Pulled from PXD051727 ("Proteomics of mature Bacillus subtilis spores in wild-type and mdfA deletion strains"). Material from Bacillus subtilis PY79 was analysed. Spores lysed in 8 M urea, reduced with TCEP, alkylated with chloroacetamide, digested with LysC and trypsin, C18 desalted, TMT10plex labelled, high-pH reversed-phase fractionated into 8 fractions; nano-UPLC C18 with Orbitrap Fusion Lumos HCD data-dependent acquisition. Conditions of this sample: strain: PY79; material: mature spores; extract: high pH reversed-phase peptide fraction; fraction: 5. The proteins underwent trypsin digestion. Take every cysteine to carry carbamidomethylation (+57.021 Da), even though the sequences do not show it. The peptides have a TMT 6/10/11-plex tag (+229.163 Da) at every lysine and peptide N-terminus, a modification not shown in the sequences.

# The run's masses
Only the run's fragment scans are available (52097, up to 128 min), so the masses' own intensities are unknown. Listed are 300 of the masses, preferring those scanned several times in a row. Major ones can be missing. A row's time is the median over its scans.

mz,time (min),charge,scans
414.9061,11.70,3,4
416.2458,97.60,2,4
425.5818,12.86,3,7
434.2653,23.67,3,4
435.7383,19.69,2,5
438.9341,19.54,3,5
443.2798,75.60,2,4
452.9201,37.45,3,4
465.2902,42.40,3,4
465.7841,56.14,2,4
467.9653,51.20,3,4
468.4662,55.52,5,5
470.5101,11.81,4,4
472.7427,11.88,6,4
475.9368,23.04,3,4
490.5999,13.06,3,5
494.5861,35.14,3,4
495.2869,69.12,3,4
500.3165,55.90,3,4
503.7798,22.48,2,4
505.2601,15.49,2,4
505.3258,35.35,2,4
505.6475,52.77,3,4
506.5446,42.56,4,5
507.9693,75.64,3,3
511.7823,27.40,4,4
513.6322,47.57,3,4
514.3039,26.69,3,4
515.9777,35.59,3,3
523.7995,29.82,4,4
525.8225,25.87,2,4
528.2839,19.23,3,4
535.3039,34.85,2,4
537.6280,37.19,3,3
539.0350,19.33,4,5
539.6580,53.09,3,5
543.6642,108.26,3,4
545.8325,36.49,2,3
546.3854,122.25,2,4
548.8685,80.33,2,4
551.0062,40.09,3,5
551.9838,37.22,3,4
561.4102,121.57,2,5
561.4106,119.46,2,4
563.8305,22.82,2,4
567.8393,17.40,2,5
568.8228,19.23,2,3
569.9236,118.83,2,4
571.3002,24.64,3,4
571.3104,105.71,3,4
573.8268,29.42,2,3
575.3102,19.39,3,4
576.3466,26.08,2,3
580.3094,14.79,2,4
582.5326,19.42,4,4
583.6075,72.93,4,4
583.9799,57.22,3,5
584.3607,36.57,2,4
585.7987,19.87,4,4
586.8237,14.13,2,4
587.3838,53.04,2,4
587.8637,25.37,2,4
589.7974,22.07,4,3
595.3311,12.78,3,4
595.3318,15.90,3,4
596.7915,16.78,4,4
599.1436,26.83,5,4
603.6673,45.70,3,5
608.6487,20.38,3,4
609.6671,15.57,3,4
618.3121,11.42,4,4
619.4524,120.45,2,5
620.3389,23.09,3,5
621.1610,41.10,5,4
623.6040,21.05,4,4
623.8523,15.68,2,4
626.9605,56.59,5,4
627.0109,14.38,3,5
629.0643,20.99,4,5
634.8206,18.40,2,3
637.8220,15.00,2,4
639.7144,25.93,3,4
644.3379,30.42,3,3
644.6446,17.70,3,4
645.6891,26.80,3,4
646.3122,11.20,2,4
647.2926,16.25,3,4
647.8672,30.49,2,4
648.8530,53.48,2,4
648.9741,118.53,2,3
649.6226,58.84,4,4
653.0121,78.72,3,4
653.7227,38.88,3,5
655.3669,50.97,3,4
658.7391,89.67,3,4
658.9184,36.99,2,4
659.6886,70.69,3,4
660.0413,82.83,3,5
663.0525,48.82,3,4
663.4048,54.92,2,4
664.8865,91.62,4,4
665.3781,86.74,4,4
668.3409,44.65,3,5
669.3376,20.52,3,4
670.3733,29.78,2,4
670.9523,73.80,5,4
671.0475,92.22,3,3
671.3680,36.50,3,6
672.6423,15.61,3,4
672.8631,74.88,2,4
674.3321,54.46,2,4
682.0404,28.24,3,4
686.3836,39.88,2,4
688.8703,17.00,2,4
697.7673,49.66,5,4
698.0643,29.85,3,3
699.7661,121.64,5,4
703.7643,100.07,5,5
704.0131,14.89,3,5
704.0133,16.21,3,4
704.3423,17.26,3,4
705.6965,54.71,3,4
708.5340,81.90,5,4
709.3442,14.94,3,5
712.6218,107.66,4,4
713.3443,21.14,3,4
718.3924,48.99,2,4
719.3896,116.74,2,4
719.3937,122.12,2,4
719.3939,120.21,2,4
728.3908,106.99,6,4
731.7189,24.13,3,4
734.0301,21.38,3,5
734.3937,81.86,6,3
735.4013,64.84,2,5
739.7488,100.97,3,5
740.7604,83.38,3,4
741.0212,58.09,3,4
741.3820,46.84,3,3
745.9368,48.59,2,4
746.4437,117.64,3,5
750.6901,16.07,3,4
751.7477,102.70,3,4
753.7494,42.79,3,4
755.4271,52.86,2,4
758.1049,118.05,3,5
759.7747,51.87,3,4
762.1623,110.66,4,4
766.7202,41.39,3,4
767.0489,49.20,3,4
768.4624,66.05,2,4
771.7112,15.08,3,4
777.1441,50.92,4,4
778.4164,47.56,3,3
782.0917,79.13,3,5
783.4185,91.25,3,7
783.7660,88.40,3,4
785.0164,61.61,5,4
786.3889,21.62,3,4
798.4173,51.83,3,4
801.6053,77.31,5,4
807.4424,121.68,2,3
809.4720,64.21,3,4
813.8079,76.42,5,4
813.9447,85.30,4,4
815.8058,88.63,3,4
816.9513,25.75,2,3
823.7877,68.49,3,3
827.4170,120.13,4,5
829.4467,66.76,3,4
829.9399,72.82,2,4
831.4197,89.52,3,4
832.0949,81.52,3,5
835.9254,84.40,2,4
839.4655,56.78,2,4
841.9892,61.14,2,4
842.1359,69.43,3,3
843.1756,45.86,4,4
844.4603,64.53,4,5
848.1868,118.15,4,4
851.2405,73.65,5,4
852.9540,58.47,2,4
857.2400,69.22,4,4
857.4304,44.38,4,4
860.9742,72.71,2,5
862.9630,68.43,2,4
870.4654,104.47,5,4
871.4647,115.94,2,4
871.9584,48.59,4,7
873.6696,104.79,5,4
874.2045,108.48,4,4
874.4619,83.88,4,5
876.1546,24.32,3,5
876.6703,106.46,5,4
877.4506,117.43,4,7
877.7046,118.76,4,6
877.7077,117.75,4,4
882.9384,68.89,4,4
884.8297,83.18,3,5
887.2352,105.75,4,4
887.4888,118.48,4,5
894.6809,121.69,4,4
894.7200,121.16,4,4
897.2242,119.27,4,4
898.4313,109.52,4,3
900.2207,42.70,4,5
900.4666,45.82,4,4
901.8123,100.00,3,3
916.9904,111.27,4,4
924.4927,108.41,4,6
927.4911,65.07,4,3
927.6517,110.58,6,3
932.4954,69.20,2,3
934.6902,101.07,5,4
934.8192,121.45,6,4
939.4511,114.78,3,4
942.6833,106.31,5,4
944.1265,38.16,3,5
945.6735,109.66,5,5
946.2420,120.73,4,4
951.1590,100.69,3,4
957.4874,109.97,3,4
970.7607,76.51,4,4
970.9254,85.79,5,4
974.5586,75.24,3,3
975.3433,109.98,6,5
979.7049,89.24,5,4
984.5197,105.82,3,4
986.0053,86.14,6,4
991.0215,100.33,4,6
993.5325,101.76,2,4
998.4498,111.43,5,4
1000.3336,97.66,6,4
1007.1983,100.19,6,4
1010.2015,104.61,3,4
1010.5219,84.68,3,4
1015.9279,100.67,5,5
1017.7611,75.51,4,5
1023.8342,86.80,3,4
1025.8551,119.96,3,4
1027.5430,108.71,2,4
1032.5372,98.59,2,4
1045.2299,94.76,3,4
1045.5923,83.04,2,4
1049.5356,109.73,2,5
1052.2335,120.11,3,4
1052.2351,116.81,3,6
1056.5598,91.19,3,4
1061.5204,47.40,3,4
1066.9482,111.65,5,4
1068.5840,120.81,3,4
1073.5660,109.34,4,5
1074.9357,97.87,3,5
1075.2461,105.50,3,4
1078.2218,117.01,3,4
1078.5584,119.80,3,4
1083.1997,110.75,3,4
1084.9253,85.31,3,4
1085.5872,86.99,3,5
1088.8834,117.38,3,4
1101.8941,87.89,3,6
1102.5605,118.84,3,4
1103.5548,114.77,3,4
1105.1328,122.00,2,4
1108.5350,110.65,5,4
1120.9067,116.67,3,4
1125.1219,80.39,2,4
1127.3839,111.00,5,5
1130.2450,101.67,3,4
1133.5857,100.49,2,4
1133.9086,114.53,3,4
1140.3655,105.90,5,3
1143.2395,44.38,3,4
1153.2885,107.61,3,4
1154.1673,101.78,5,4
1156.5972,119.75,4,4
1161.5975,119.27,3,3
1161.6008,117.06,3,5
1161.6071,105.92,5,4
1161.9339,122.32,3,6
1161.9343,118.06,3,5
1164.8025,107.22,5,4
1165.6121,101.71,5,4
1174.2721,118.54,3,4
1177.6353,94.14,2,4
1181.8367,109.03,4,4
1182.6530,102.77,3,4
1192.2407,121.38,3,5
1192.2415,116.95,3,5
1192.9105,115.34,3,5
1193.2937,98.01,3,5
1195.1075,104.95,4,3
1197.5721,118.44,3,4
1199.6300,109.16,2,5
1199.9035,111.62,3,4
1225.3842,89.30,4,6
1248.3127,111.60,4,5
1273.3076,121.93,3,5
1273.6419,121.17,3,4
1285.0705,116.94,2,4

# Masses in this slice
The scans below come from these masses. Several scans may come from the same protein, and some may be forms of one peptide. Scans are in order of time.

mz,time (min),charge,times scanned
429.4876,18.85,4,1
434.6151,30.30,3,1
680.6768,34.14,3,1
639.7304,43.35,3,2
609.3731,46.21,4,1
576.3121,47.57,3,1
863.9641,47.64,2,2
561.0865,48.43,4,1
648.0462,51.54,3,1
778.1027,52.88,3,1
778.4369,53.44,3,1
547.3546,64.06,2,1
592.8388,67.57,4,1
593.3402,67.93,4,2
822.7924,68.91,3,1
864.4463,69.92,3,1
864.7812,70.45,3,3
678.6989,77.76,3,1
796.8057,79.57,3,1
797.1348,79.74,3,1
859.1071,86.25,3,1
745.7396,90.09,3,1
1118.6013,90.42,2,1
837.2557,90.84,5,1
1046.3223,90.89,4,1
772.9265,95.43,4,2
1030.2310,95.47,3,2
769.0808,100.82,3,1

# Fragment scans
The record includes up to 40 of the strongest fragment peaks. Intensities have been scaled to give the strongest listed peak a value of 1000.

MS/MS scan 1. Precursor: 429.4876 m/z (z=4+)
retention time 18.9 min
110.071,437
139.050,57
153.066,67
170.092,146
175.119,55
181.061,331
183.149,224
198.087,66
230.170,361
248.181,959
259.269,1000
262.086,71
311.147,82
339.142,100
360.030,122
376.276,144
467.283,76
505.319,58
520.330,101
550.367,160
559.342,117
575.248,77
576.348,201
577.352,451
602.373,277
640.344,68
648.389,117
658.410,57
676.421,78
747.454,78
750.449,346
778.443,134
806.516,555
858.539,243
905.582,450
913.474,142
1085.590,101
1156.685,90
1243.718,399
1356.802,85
ID: NM[Oxidation]PISGGHVGGSK [fairly high, 90%]
Source protein: Aerobic glycerol-3-phosphate dehydrogenase (glpD, P18158)
Fragment annotation:
y4	577.352
immonium H	110.071
tag ion	230.170
y1	376.276
y4-H2O	559.342
y3	520.330
y5	676.421
y5-H2O	658.410

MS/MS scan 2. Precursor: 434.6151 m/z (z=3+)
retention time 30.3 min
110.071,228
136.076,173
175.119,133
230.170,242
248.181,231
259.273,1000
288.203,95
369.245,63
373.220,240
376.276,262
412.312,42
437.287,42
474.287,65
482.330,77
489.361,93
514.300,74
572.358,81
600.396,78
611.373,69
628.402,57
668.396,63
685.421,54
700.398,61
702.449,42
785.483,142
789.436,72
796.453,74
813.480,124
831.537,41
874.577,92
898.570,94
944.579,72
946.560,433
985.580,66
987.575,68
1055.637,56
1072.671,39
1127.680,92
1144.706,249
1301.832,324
ID: RIEGQIK [high, 99%]
Source protein: Metal-sensitive transcriptional regulator (J5227_01560, A0A063XAZ7)
Fragment annotation:
prec	1301.832
y1	376.276
tag ion	230.170
a5	785.483
b5	813.480
y2	489.361
b2-NH3	482.330
b5-NH3	796.453
b3-NH3	611.373
b4-NH3	668.396
b3	628.402
b4	685.421

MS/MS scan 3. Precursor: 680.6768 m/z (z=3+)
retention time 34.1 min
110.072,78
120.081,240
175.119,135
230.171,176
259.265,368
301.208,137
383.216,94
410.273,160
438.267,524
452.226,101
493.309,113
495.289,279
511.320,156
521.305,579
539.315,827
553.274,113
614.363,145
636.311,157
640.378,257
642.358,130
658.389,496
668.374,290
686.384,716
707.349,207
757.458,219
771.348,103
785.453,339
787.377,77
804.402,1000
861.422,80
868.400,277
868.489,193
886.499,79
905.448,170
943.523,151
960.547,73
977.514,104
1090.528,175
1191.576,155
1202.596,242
ID: AHTFVTGQTPAM[Oxidation]TYNR [high, 99%]
Source protein: Glutathione-independent formaldehyde dehydrogenase (yycR, Q45604)
Fragment annotation:
y7-CH4SO	804.402
b3	539.315
b4	686.384
b3-H2O	521.305
b2	438.267
a4	658.389
b5	785.453
b4-H2O	668.374
y7	868.400
immonium F	120.081
a5	757.458
y6-CH4SO	707.349
b6-H2O	868.489
tag ion	230.171
y10-CH4SO	1090.528
y8-CH4SO	905.448
a2	410.273
y5-CH4SO	636.311
a3	511.320
y11-CH4SO	1191.576
b7	943.523
b1	301.208
y1	175.119
y4	553.274
y6	771.348
y3	452.226
b6	886.499
immonium H	110.072

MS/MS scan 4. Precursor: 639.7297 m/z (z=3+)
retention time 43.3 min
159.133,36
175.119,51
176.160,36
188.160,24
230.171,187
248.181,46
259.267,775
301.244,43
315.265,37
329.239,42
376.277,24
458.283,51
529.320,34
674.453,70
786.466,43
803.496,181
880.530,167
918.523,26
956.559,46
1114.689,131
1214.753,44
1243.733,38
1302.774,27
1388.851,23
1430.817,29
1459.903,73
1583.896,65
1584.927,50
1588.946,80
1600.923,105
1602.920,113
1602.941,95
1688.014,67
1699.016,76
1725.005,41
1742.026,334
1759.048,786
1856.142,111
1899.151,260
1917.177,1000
ID: VEALKDEAAKR [high, 99%]
Source protein: Aerobic glycerol-3-phosphate dehydrogenase (glpD, P18158)
Fragment annotation:
prec	1917.177
tag ion	230.171
y5	803.496
b6	1114.689
y10	1588.946
y9	1459.903
y4	674.453
b2	458.283
y1	175.119
y5-NH3	786.466
a1	301.244
b1	329.239
b7	1243.733
b3	529.320
y6	918.523

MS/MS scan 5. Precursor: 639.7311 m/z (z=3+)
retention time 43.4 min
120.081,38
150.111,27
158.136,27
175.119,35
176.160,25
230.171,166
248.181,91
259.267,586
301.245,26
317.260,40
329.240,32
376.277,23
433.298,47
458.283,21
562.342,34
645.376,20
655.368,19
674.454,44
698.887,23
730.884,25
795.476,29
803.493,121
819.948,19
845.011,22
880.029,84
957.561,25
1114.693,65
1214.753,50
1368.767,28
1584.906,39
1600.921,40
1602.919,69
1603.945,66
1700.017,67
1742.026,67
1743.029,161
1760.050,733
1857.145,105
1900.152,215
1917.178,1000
Same precursor as scan 4 and at about the same time. Shared peaks include scan 4's b1, b2, b6, y1, y4 and y5.
ID: VEALKDEAAKR [fairly high, 90%]
Source protein: Aerobic glycerol-3-phosphate dehydrogenase (glpD, P18158)
Fragment annotation:
prec	1917.178
tag ion	230.171
y5	803.493
b6	1114.693
y4	674.454
y1	175.119
b1	329.240
a1	301.245
b2	458.283

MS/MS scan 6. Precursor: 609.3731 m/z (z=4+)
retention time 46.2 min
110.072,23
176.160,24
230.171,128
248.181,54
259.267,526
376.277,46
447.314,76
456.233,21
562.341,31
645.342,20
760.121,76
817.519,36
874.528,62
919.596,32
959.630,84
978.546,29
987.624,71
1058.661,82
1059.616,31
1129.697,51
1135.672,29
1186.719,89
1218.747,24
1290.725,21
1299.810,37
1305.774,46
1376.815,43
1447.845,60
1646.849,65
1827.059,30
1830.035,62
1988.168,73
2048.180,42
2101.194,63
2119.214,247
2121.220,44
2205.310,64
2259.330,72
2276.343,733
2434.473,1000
ID: TKEGIAAGLSEKDAK [high, 99%]
Source protein: Aerobic glycerol-3-phosphate dehydrogenase (glpD, P18158)
Fragment annotation:
prec	2434.473
tag ion	230.171
b8	1186.719
a5	959.630
b6	1058.661
y2	447.314
b13	1988.168
b5	987.624
y10	1447.845
b7	1129.697
y8	1305.774
y1	376.277
y9	1376.815
b9	1299.810
b3	817.519
y4	919.596
y3	562.341
y6	1135.672

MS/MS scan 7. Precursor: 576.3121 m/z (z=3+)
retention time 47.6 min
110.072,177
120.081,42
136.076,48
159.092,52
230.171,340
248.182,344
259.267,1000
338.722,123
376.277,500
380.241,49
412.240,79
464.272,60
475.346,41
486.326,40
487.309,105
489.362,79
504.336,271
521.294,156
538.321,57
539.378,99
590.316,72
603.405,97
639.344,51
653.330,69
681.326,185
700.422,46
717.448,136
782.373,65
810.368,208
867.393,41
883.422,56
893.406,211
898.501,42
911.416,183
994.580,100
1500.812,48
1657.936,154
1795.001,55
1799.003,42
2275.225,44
ID: SFGCETVNVQK [high, 99%]
Source protein: Glutathione-independent formaldehyde dehydrogenase (yycR, Q45604)
Fragment annotation:
y1	376.277
tag ion	230.171
y2	504.336
b6-H2O	893.406
b5	810.368
b4	681.326
b6	911.416
b3	521.294
y4	717.448
y2-NH3	487.309
y3	603.405
a4	653.330
a5	782.373
b2	464.272
a6	883.422
y4-NH3	700.422
immonium F	120.081
y2-H2O	486.326

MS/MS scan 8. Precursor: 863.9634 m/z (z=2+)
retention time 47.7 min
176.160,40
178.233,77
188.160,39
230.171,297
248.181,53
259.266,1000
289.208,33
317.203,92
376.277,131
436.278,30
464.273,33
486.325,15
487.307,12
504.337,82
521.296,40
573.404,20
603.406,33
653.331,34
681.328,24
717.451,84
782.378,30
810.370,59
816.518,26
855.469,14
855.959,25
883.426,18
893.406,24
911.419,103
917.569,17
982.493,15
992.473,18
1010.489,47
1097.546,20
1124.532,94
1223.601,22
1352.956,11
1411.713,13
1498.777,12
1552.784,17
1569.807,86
The same neutral mass as scan 7, in a different charge state and at about the same time. The peaks in common include that scan's b3, b4, b5, b6, y1, y2, y3 and y4.
ID: SFGCETVNVQK [high, 99%]
Source protein: Glutathione-independent formaldehyde dehydrogenase (yycR, Q45604)
Fragment annotation:
tag ion	230.171
y1	376.277
b6	911.419
b8	1124.532
b1	317.203
y4	717.451
y2	504.337
b5	810.370
b7	1010.489
b3	521.296
a4	653.331
a1	289.208
y3	603.406
b2	464.273
a5	782.378
a2	436.278
y5	816.518
b6-H2O	893.406
b4	681.328
b9	1223.601
b7-H2O	992.473
a6	883.426
y6	917.569
y2-H2O	486.325
a7	982.493
y2-NH3	487.307

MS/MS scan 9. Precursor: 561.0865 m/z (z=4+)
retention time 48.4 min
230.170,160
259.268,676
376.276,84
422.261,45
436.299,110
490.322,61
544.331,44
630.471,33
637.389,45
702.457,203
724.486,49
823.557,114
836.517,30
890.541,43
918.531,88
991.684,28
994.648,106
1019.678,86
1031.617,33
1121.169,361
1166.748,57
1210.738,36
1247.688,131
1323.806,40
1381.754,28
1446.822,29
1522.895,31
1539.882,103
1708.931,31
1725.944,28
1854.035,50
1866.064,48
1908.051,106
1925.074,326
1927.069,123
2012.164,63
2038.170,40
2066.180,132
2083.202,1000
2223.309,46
ID: KDSELTDKFNK [high, 99%]
Source protein: Arginine-binding extracellular protein ArtP (artP, P54535)
Fragment annotation:
prec++	1121.169
b2	702.457
tag ion	230.170
b7	1247.688
y4	994.648
y9	1539.882
b4	918.531
y1	376.276
y2	490.322
b10	1866.064
y3	637.389
a4	890.541
y7	1323.806
b5	1031.617

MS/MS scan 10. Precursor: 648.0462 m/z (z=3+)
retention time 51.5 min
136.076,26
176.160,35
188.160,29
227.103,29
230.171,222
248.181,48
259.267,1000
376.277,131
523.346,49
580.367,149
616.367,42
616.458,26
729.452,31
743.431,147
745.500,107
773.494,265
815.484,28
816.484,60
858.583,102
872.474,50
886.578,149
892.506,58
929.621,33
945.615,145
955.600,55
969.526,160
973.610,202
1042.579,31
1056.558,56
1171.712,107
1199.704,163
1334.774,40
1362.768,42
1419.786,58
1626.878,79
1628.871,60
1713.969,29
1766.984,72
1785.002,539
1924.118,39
ID: GKELSPEYGFK [high, 99%]
Source protein: Arginine-binding extracellular protein ArtP (artP, P54535)
Fragment annotation:
b3	773.494
tag ion	230.171
b5	973.610
b7	1199.704
y6	969.526
y3	580.367
b4	886.578
y4	743.431
a5	945.615
y1	376.277
a7	1171.712
a3	745.500
a4	858.583
b9	1419.786
y7	1056.558
b5-H2O	955.600
y5	872.474
y2	523.346
b8	1362.768
a8	1334.774
a2	616.458
immonium Y	136.076

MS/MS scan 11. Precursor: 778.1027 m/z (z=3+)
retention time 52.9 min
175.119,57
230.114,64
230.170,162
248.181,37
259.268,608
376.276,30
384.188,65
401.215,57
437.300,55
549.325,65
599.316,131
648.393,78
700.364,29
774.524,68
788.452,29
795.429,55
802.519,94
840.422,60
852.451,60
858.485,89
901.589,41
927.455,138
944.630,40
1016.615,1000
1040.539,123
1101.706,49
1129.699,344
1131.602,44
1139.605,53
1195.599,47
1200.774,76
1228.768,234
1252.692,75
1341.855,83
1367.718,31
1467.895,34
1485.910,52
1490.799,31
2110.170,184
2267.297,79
ID: SKQVDLVLSGM[Oxidation]TPTPER [high, 99%]
Source protein: Arginine-binding extracellular protein ArtP (artP, P54535)
Fragment annotation:
b5	1016.615
b6	1129.699
b7	1228.768
tag ion	230.170
y9-CH4SO	927.455
y5	599.316
y10-CH4SO	1040.539
b3	802.519
b12-H2O++	858.485
b8	1341.855
a7	1200.774
y12-CH4SO	1252.692
a3	774.524
y3-NH3	384.188
y8-CH4SO	840.422
y3	401.215
y1	175.119
y11-CH4SO	1139.605
b10	1485.910
a6	1101.706
b4	901.589
b10-H2O	1467.895
y13-CH4SO	1367.718
y6	700.364

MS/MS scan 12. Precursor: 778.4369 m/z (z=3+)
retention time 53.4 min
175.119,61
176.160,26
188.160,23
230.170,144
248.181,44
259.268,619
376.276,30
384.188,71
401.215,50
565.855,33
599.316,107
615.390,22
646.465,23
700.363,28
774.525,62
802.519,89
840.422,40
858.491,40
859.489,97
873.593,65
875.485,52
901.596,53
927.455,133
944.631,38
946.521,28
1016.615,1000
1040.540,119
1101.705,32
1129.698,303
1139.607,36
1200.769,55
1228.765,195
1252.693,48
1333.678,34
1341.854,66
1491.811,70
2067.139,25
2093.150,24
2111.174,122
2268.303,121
ID: SKQVDLVLSGM[Oxidation]TPTPER via the M+1 peak [high, 99%]
Source protein: Arginine-binding extracellular protein ArtP (artP, P54535)
Fragment annotation:
b5	1016.615
b6	1129.698
b7	1228.765
tag ion	230.170
y9-CH4SO	927.455
y10-CH4SO	1040.540
y5	599.316
b3	802.519
y3-NH3	384.188
b8	1341.854
a4	873.593
a3	774.525
y1	175.119
a7	1200.769
b4	901.596
y3	401.215
y12-CH4SO	1252.693
y8-CH4SO	840.422
b12-H2O++	858.491
y11-CH4SO	1139.607
a6	1101.705
y6	700.363
a2	646.465

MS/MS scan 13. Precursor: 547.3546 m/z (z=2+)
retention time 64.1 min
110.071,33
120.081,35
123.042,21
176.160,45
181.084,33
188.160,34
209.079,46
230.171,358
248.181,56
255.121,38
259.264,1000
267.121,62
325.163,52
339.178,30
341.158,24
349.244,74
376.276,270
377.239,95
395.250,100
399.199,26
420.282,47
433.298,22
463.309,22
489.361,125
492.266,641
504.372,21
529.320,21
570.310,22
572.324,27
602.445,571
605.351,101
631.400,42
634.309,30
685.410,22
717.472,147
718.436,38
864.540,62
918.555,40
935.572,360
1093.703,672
ID: none found

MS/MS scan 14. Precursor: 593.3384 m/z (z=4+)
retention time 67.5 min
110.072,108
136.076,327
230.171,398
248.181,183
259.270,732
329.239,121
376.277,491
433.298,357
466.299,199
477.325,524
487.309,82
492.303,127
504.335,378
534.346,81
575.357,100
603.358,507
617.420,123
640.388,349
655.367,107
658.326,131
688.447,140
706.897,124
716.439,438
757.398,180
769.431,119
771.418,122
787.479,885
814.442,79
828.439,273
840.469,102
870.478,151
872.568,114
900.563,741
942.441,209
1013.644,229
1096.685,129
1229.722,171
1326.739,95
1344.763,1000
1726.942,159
ID: VHHIALLTDDIAAEYTK via the M+2 peak [high, 99%]
Source protein: Uncharacterized protein YwbC (ywbC, P39586)
Fragment annotation:
b10	1344.763
b5	787.479
b6	900.563
y2	477.325
b3	603.358
y1	376.277
b4	716.439
tag ion	230.171
y3	640.388
immonium Y	136.076
b7	1013.644
b2	466.299
b9	1229.722
a4	688.447
b8-H2O	1096.685
b1	329.239
y4	769.431
a6	872.568
immonium H	110.072
y5	840.469
b10-H2O	1326.739

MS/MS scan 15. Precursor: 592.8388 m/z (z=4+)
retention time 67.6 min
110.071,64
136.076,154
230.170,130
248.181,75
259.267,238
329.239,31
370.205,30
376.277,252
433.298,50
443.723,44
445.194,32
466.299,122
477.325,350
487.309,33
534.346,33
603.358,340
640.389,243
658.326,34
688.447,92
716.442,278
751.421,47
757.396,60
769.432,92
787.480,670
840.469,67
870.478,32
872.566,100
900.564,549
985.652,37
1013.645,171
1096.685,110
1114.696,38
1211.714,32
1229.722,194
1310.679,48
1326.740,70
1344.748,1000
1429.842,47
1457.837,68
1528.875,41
ID: VHHIALLTDDIAAEYTK [high, 99%]
Source protein: Uncharacterized protein YwbC (ywbC, P39586)
Fragment annotation:
b10	1344.748
b5	787.480
b6	900.564
y2	477.325
b3	603.358
b4	716.442
y1	376.277
y3	640.389
b9	1229.722
b7	1013.645
immonium Y	136.076
tag ion	230.170
b2	466.299
b8-H2O	1096.685
a6	872.566
y4	769.432
a4	688.447
b10-H2O	1326.740
b11	1457.837
y5	840.469
immonium H	110.071
y4-H2O	751.421
a11	1429.842
b12	1528.875
b8	1114.696
a7	985.652
b9-H2O	1211.714
int(LTDD)	445.194
b1	329.239

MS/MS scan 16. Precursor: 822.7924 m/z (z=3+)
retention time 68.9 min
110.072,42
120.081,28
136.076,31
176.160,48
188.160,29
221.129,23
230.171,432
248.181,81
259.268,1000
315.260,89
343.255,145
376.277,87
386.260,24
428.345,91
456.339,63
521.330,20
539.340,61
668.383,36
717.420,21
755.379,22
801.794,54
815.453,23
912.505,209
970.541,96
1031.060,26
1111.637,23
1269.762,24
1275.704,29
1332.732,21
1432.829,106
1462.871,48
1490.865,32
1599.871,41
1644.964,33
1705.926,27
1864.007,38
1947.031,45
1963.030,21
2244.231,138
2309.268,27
ID: LIM[Oxidation]GTSADYKPFEYK [high, 99%]
Source protein: Arginine-binding extracellular protein ArtP (artP, P54535)
Fragment annotation:
tag ion	230.171
y5	912.505
b1	343.255
y7	1432.829
b8-CH4SO	970.541
a2	428.345
a1	315.260
y1	376.277
b2	456.339
y2	539.340
y13-CH4SO	1947.031
y12	1864.007
y3	668.383
b10-CH4SO	1490.865
immonium Y	136.076
immonium F	120.081
y10	1705.926
y6	1269.762
y4	815.453
y2-H2O	521.330

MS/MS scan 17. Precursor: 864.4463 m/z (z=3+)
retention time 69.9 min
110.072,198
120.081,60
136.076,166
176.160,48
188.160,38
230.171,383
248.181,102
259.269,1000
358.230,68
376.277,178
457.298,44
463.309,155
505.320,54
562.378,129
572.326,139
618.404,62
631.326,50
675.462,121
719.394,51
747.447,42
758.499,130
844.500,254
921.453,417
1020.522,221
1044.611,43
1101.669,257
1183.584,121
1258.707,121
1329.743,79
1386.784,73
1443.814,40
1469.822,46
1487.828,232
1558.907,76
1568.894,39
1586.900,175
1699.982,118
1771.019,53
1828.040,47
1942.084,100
ID: QVDFSDVYYTANHM[Oxidation]IVSK [high, 99%]
Source protein: Arginine-binding extracellular protein ArtP (artP, P54535)
Fragment annotation:
b6	921.453
tag ion	230.171
b7	1020.522
immonium H	110.072
y1	376.277
immonium Y	136.076
y2	463.309
b3	572.326
y5-CH4SO	758.499
y3	562.378
b8	1183.584
y4	675.462
b1	358.230
immonium F	120.081
b4	719.394
b2	457.298

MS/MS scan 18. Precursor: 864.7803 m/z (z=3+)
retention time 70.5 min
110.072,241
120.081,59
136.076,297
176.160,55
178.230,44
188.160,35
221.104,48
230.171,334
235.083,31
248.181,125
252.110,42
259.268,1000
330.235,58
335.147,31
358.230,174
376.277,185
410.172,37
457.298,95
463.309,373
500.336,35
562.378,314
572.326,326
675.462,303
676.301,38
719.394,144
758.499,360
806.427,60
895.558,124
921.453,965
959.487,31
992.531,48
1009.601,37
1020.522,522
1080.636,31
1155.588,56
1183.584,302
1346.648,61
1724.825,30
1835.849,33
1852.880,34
ID: QVDFSDVYYTANHM[Oxidation]IVSK via the M+1 peak [high, 98%]
Source protein: Arginine-binding extracellular protein ArtP (artP, P54535)
Fragment annotation:
b6	921.453
b7	1020.522
y2	463.309
y5-CH4SO	758.499
tag ion	230.171
b3	572.326
y3	562.378
y4	675.462
b8	1183.584
immonium Y	136.076
immonium H	110.072
y1	376.277
b1	358.230
b4	719.394
y6-CH4SO	895.558
b2	457.298
b9	1346.648
b5	806.427
immonium F	120.081
a1	330.235
a8	1155.588
a7	992.531
int(NH)	252.110
y7-CH4SO	1009.601
b14-CH4SO	1852.880
y8-CH4SO	1080.636

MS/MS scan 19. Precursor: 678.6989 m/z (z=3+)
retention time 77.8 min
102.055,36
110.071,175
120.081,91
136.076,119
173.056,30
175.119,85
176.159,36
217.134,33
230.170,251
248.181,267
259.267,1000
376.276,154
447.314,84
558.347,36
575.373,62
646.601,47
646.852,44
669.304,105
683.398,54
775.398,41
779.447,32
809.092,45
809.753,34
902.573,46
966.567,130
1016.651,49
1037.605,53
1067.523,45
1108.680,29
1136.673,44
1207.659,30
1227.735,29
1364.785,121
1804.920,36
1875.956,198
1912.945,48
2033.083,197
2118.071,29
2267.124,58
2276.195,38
ID: TYKDAVIDFMSER via the M+1 peak [fairly high, 85%]
Source protein: Aerobic glycerol-3-phosphate dehydrogenase (glpD, P18158)
Fragment annotation:
tag ion	230.170
prec	2033.083
b4	966.567
b8	1364.785
immonium Y	136.076
y5	669.304
immonium F	120.081
y1	175.119
b5	1037.605
y9	1067.523
b6	1136.673
immonium E	102.055
a6	1108.680

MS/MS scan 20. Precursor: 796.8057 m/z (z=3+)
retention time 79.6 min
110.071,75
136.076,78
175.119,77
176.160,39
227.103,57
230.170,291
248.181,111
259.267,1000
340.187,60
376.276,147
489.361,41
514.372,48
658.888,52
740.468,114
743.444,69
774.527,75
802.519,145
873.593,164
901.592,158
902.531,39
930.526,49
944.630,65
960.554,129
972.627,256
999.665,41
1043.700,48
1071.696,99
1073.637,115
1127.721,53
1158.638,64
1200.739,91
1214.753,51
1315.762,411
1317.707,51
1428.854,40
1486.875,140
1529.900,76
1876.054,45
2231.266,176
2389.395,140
ID: GKGTVAVEDIGYPELILR [high, 99%]
Source protein: Glutathione-independent formaldehyde dehydrogenase (yycR, Q45604)
Fragment annotation:
b9	1315.762
tag ion	230.170
b6	972.627
a5	873.593
b5	901.592
b4	802.519
y8	960.554
y9	1073.637
y6	740.468
b7	1071.696
b8	1200.739
immonium Y	136.076
y1	175.119
a4	774.527
b11++	743.444
a6	944.630
int(PEL)	340.187
y11	1317.707
y4	514.372
a7	1043.700
b10	1428.854

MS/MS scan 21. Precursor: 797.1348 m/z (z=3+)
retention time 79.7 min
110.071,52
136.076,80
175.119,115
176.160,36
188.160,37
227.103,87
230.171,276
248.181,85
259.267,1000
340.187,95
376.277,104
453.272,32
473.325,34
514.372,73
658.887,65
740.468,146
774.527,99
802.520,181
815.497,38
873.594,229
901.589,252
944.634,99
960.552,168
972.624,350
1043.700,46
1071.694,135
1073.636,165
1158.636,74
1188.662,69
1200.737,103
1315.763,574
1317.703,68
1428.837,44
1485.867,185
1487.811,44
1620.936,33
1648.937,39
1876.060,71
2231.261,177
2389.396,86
ID: GKGTVAVEDIGYPELILR via the M+1 peak [high, 99%]
Source protein: Glutathione-independent formaldehyde dehydrogenase (yycR, Q45604)
Fragment annotation:
b9	1315.763
b6	972.624
tag ion	230.171
b5	901.589
a5	873.594
b11	1485.867
b4	802.520
y8	960.552
y9	1073.636
y6	740.468
b7	1071.694
y1	175.119
b8	1200.737
a6	944.634
a4	774.527
int(PEL)	340.187
int(PE)	227.103
immonium Y	136.076
y4	514.372
y10	1188.662
y11	1317.703
a7	1043.700
b10	1428.837
y13	1487.811
b12	1648.937
a12	1620.936
int(PELI)	453.272

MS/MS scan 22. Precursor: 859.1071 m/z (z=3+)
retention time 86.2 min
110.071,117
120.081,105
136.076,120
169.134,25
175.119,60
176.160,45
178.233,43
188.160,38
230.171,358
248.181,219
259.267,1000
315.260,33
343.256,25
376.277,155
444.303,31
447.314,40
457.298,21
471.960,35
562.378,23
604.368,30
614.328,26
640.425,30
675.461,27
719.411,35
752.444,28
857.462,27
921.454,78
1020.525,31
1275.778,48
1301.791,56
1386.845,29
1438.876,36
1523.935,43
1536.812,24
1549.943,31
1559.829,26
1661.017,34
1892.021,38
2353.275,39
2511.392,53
Against scan 17, this peptide measures about 16.02 Da lighter. Shared peaks include that scan's b2, b6, b7, y1, y3 and y4.
ID: QVDFSDVYYTANHMIVSK [fairly high, 90%]
Source protein: Arginine-binding extracellular protein ArtP (artP, P54535)
Fragment annotation:
tag ion	230.171
y1	376.277
immonium Y	136.076
immonium H	110.071
immonium F	120.081
b6	921.454
b7	1020.525
y4	675.461
y3	562.378
b2	457.298

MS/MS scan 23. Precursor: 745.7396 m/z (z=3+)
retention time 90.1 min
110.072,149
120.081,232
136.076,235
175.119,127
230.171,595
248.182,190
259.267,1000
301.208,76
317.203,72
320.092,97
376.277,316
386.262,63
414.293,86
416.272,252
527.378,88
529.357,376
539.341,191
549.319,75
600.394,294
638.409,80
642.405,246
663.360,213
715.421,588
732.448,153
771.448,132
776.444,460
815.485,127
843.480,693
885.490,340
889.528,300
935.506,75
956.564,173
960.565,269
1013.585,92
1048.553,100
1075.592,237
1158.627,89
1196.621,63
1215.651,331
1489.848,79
ID: SVIADQIGM[Oxidation]DAIINQFVR [high, 99%]
Source protein: Spore germination protein A3 (gerAC, P07870)
Fragment annotation:
b6	843.480
tag ion	230.171
b5	715.421
y6	776.444
b3	529.357
y11-CH4SO	1215.651
y7	889.528
b4	600.394
y8	960.565
b2	416.272
y9	1075.592
immonium F	120.081
y5	663.360
b7	956.564
y1	175.119
a6	815.485
int(GM[Oxidation]D)	320.092
b8	1013.585
y10-CH4SO	1158.627
y4	549.319
b1	317.203

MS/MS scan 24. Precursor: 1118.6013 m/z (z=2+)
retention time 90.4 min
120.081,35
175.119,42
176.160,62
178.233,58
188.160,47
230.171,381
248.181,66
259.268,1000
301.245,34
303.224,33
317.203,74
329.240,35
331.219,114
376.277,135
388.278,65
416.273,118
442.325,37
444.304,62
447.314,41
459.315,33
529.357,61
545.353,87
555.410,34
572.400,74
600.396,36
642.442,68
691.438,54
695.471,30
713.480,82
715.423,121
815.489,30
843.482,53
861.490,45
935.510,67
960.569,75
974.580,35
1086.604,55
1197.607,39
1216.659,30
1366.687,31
ID: SVIADQIGM[Oxidation]DAIINQFVR via the M+1 peak [fairly high, 90%]
Source protein: Spore germination protein A3 (gerAC, P07870)
Fragment annotation:
tag ion	230.171
b5	715.423
b2	416.273
y8	960.569
a4	572.400
b1	317.203
a2	388.278
b3	529.357
b6	843.482
y1	175.119
b4	600.396
immonium F	120.081
a6	815.489

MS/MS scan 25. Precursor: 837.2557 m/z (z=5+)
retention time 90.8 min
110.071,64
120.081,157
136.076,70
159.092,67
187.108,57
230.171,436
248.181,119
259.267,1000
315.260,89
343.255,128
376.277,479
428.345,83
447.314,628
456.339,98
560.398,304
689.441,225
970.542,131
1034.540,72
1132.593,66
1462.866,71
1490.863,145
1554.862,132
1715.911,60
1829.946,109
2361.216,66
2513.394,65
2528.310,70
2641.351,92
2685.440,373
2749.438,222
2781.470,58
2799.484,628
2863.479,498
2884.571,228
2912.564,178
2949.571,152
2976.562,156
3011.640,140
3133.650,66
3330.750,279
Against scan 16, this peptide measures about 1715.89 Da heavier. Shared peaks include scan 16's b1, b2 and y1.
ID: LIM[Oxidation]GTSADYKPFEYKEGDNIVGFDVELAK [fairly high, 90%]
Source protein: Arginine-binding extracellular protein ArtP (artP, P54535)
Fragment annotation:
b19-CH4SO	2799.484
y2	447.314
b19	2863.479
y1	376.277
tag ion	230.171
b18-CH4SO	2685.440
y3	560.398
b24-CH4SO	3330.750
y4	689.441
b18	2749.438
b20-CH4SO	2912.564
immonium F	120.081
b20	2976.562
b10-CH4SO	1490.863
b21-CH4SO	3011.640
b10	1554.862
b8-CH4SO	970.542
b1	343.255
b2	456.339
a1	315.260
a2	428.345
b8	1034.540
immonium Y	136.076
b16-CH4SO	2513.394

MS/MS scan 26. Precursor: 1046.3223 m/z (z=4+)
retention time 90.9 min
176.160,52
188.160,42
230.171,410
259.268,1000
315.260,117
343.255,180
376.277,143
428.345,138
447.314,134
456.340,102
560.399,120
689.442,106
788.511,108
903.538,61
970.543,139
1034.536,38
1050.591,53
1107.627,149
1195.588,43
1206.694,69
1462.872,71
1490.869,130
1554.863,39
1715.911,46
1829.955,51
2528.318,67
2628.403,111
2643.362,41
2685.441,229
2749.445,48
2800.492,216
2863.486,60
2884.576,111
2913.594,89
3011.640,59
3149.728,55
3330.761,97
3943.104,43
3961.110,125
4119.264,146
The same neutral mass as scan 25, in a different charge state and at about the same time. The peaks in common include that scan's b8, b10, b18, b19, y1, y2, y3 and y4.
ID: LIM[Oxidation]GTSADYKPFEYKEGDNIVGFDVELAK [high, 99%]
Source protein: Arginine-binding extracellular protein ArtP (artP, P54535)
Fragment annotation:
tag ion	230.171
b18-CH4SO	2685.441
b1	343.255
y8	1107.627
y1	376.277
b8-CH4SO	970.543
a2	428.345
y2	447.314
b10-CH4SO	1490.869
y3	560.399
a1	315.260
y19	2628.403
y5	788.511
y4	689.442
b2	456.340
b24-CH4SO	3330.761
y9	1206.694
y6	903.538
b19	2863.486
b21-CH4SO	3011.640
b18	2749.445
b10	1554.863
b8	1034.536

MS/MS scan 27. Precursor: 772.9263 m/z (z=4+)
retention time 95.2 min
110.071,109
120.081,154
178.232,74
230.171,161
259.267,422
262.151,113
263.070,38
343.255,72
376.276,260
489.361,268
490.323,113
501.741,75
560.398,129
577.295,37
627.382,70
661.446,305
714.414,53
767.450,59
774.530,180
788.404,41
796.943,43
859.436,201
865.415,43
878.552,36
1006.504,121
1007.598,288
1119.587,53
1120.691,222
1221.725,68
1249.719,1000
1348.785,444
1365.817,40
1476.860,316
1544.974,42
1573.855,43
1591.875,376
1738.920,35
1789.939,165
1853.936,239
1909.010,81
ID: KAGYEIEVQDM[Oxidation]DFNSLITALK [high, 99%]
Source protein: Arginine-binding extracellular protein ArtP (artP, P54535)
Fragment annotation:
b7	1249.719
b8	1348.785
b10	1591.875
b9	1476.860
y4	661.446
b5	1007.598
y2	489.361
y1	376.276
b12	1853.936
y5	774.530
b12-CH4SO	1789.939
tag ion	230.171
immonium F	120.081
y3	560.398
a7	1221.725
b10-H2O	1573.855
int(DM[Oxidation])	263.070
b4	878.552
b11	1738.920

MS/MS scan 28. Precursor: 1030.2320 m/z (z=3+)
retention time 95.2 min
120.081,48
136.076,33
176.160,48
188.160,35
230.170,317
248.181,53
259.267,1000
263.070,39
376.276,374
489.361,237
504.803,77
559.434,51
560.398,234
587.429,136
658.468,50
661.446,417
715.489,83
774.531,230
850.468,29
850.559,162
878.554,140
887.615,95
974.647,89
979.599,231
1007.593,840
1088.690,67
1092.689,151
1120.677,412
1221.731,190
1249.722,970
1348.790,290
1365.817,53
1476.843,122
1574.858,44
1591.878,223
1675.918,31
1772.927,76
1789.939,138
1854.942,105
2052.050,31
The same neutral mass as scan 27, at another charge and at about the same time. Shared peaks include scan 27's b8, b9, b10, y1, y2, y3, y4 and y5.
ID: KAGYEIEVQDM[Oxidation]DFNSLITALK [high, 99%]
Source protein: Arginine-binding extracellular protein ArtP (artP, P54535)
Fragment annotation:
b7	1249.722
b5	1007.593
y4	661.446
b6	1120.677
y1	376.276
tag ion	230.170
b8	1348.790
y2	489.361
y3	560.398
a5	979.599
y5	774.531
b10	1591.878
a7	1221.731
a4	850.559
a6	1092.689
b4	878.554
b12-CH4SO	1789.939
b1	587.429
b9	1476.843
y6	887.615
y7	974.647
b3	715.489
y8	1088.690
a1	559.434
b2	658.468
immonium F	120.081
b10-NH3	1574.858
int(DM[Oxidation])	263.070
immonium Y	136.076

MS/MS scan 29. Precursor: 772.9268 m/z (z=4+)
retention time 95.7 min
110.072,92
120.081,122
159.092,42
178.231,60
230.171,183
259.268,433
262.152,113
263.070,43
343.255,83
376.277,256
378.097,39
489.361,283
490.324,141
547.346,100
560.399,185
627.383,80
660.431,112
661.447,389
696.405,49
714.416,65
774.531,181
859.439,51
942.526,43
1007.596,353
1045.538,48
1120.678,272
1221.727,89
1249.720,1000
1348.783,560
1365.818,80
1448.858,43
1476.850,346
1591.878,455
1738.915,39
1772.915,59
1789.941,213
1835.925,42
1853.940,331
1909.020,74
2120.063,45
The same precursor as scan 27. Shared peaks include scan 27's b10, b11, b12, y1, y2, y3, y4 and y5.
ID: KAGYEIEVQDM[Oxidation]DFNSLITALK [high, 99%]
Source protein: Arginine-binding extracellular protein ArtP (artP, P54535)
Fragment annotation:
b7	1249.720
b8	1348.783
b10	1591.878
y4	661.447
b5	1007.596
b9	1476.850
b12	1853.940
y2	489.361
b6	1120.678
y1	376.277
b12-CH4SO	1789.941
y3	560.399
tag ion	230.171
y5	774.531
immonium F	120.081
a7	1221.727
a9	1448.858
int(DM[Oxidation])	263.070
b12-H2O	1835.925
b11	1738.915
int(DM[Oxidation]D)	378.097

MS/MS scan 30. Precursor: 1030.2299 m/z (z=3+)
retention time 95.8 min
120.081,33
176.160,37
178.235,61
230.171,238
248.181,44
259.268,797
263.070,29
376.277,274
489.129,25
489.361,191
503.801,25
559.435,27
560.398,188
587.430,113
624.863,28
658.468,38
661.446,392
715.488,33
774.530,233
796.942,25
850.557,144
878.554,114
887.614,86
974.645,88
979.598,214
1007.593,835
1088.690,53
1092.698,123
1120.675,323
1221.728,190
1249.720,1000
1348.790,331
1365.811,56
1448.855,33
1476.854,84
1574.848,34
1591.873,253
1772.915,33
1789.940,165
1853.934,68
Same precursor as scan 28. Recurring here: scan 28's y1, y2, y3, y4, y5, y6, y7 and y8.
ID: KAGYEIEVQDM[Oxidation]DFNSLITALK [high, 99%]
Source protein: Arginine-binding extracellular protein ArtP (artP, P54535)
Fragment annotation:
b7	1249.720
b5	1007.593
y4	661.446
b8	1348.790
b6	1120.675
y1	376.277
b10	1591.873
tag ion	230.171
y5	774.530
a5	979.598
y2	489.361
a7	1221.728
y3	560.398
b12-CH4SO	1789.940
a4	850.557
b4	878.554
b1	587.430
y7	974.645
y6	887.614
b9	1476.854
b12	1853.934
y8	1088.690
b2	658.468
b10-NH3	1574.848
b3	715.488
immonium F	120.081
a9	1448.855
int(DM[Oxidation])	263.070
a1	559.435

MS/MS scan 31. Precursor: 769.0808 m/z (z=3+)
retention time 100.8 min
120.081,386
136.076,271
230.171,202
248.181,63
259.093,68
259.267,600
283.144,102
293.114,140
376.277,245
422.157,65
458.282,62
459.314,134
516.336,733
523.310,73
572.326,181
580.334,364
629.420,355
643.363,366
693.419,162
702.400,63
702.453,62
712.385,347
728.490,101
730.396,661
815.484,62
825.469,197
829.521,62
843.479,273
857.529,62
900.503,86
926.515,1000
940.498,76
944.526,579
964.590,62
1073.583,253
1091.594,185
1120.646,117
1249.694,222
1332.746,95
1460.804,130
ID: DINASITFYEEVLGM[Oxidation]K via the M+1 peak [high, 99%]
Source protein: Uncharacterized protein YwbC (ywbC, P39586)
Fragment annotation:
b7-H2O	926.515
y3-CH4SO	516.336
b5	730.396
b7	944.526
immonium F	120.081
b4	643.363
y3	580.334
y4-CH4SO	629.420
b5-H2O	712.385
b6	843.479
immonium Y	136.076
b8-H2O	1073.583
y1	376.277
tag ion	230.171
b6-H2O	825.469
b8	1091.594
b3	572.326
y4	693.419
int(YE)	293.114
y2-CH4SO	459.314
y5-CH4SO	728.490
y2	523.310
int(EE)	259.093
int(YEE)	422.157
a5	702.400
a6	815.484
y6-CH4SO	857.529
b2	458.282

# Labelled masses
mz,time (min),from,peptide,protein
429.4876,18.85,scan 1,NM[Oxidation]PISGGHVGGSK,glpD
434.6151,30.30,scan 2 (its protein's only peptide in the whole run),RIEGQIK,Metal-sensitive transcriptional regulator (A0A063XAZ7) (rests on one peptide)
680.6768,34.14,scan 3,AHTFVTGQTPAM[Oxidation]TYNR,yycR
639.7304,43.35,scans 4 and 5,VEALKDEAAKR,glpD
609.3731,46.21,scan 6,TKEGIAAGLSEKDAK,glpD
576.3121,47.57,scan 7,SFGCETVNVQK,yycR
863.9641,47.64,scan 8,SFGCETVNVQK,yycR
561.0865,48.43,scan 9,KDSELTDKFNK,artP
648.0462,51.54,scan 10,GKELSPEYGFK,artP
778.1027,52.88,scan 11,SKQVDLVLSGM[Oxidation]TPTPER,artP
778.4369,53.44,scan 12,SKQVDLVLSGM[Oxidation]TPTPER via the M+1 peak,artP
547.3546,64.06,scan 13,unknown,-
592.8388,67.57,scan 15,VHHIALLTDDIAAEYTK,ywbC
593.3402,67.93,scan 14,VHHIALLTDDIAAEYTK via the M+2 peak,ywbC
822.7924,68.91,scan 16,LIM[Oxidation]GTSADYKPFEYK,artP
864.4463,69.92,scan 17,QVDFSDVYYTANHM[Oxidation]IVSK,artP
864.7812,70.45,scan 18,QVDFSDVYYTANHM[Oxidation]IVSK via the M+1 peak,artP
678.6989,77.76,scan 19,TYKDAVIDFMSER via the M+1 peak,glpD
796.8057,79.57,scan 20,GKGTVAVEDIGYPELILR,yycR
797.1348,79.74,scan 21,GKGTVAVEDIGYPELILR via the M+1 peak,yycR
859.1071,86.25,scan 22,QVDFSDVYYTANHMIVSK,artP
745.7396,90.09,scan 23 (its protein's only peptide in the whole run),SVIADQIGM[Oxidation]DAIINQFVR,gerAC (rests on one peptide)
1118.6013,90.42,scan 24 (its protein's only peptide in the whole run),SVIADQIGM[Oxidation]DAIINQFVR via the M+1 peak,gerAC (rests on one peptide)
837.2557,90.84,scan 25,LIM[Oxidation]GTSADYKPFEYKEGDNIVGFDVELAK,artP
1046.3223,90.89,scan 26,LIM[Oxidation]GTSADYKPFEYKEGDNIVGFDVELAK,artP
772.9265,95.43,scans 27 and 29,KAGYEIEVQDM[Oxidation]DFNSLITALK,artP
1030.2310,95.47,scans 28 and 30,KAGYEIEVQDM[Oxidation]DFNSLITALK,artP
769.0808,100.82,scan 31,DINASITFYEEVLGM[Oxidation]K via the M+1 peak,ywbC

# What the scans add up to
- Scans 1, 4, 5, 6 and 19: 4 peptides of Aerobic glycerol-3-phosphate dehydrogenase (glpD, P18158). These scans cover residues 410-422, 432-446, 463-473 and 515-527 of its 555 residues.
- Scans 3, 7, 8, 20 and 21: 3 peptides of Glutathione-independent formaldehyde dehydrogenase (yycR, Q45604). These scans cover residues 16-33, 243-253 and 342-357 of its 408 residues.
- Scans 9, 10, 11, 12, 16, 17, 18, 22, 25, 26, 27, 28, 29 and 30: 7 peptides of Arginine-binding extracellular protein ArtP (artP, P54535). These scans cover residues 34-62, 67-104, 107-124, 152-162 and 222-232 of its 255 residues.
- Scans 14, 15 and 31: 2 peptides of Uncharacterized protein YwbC (ywbC, P39586). These scans cover residues 14-29 and 72-88 of its 126 residues.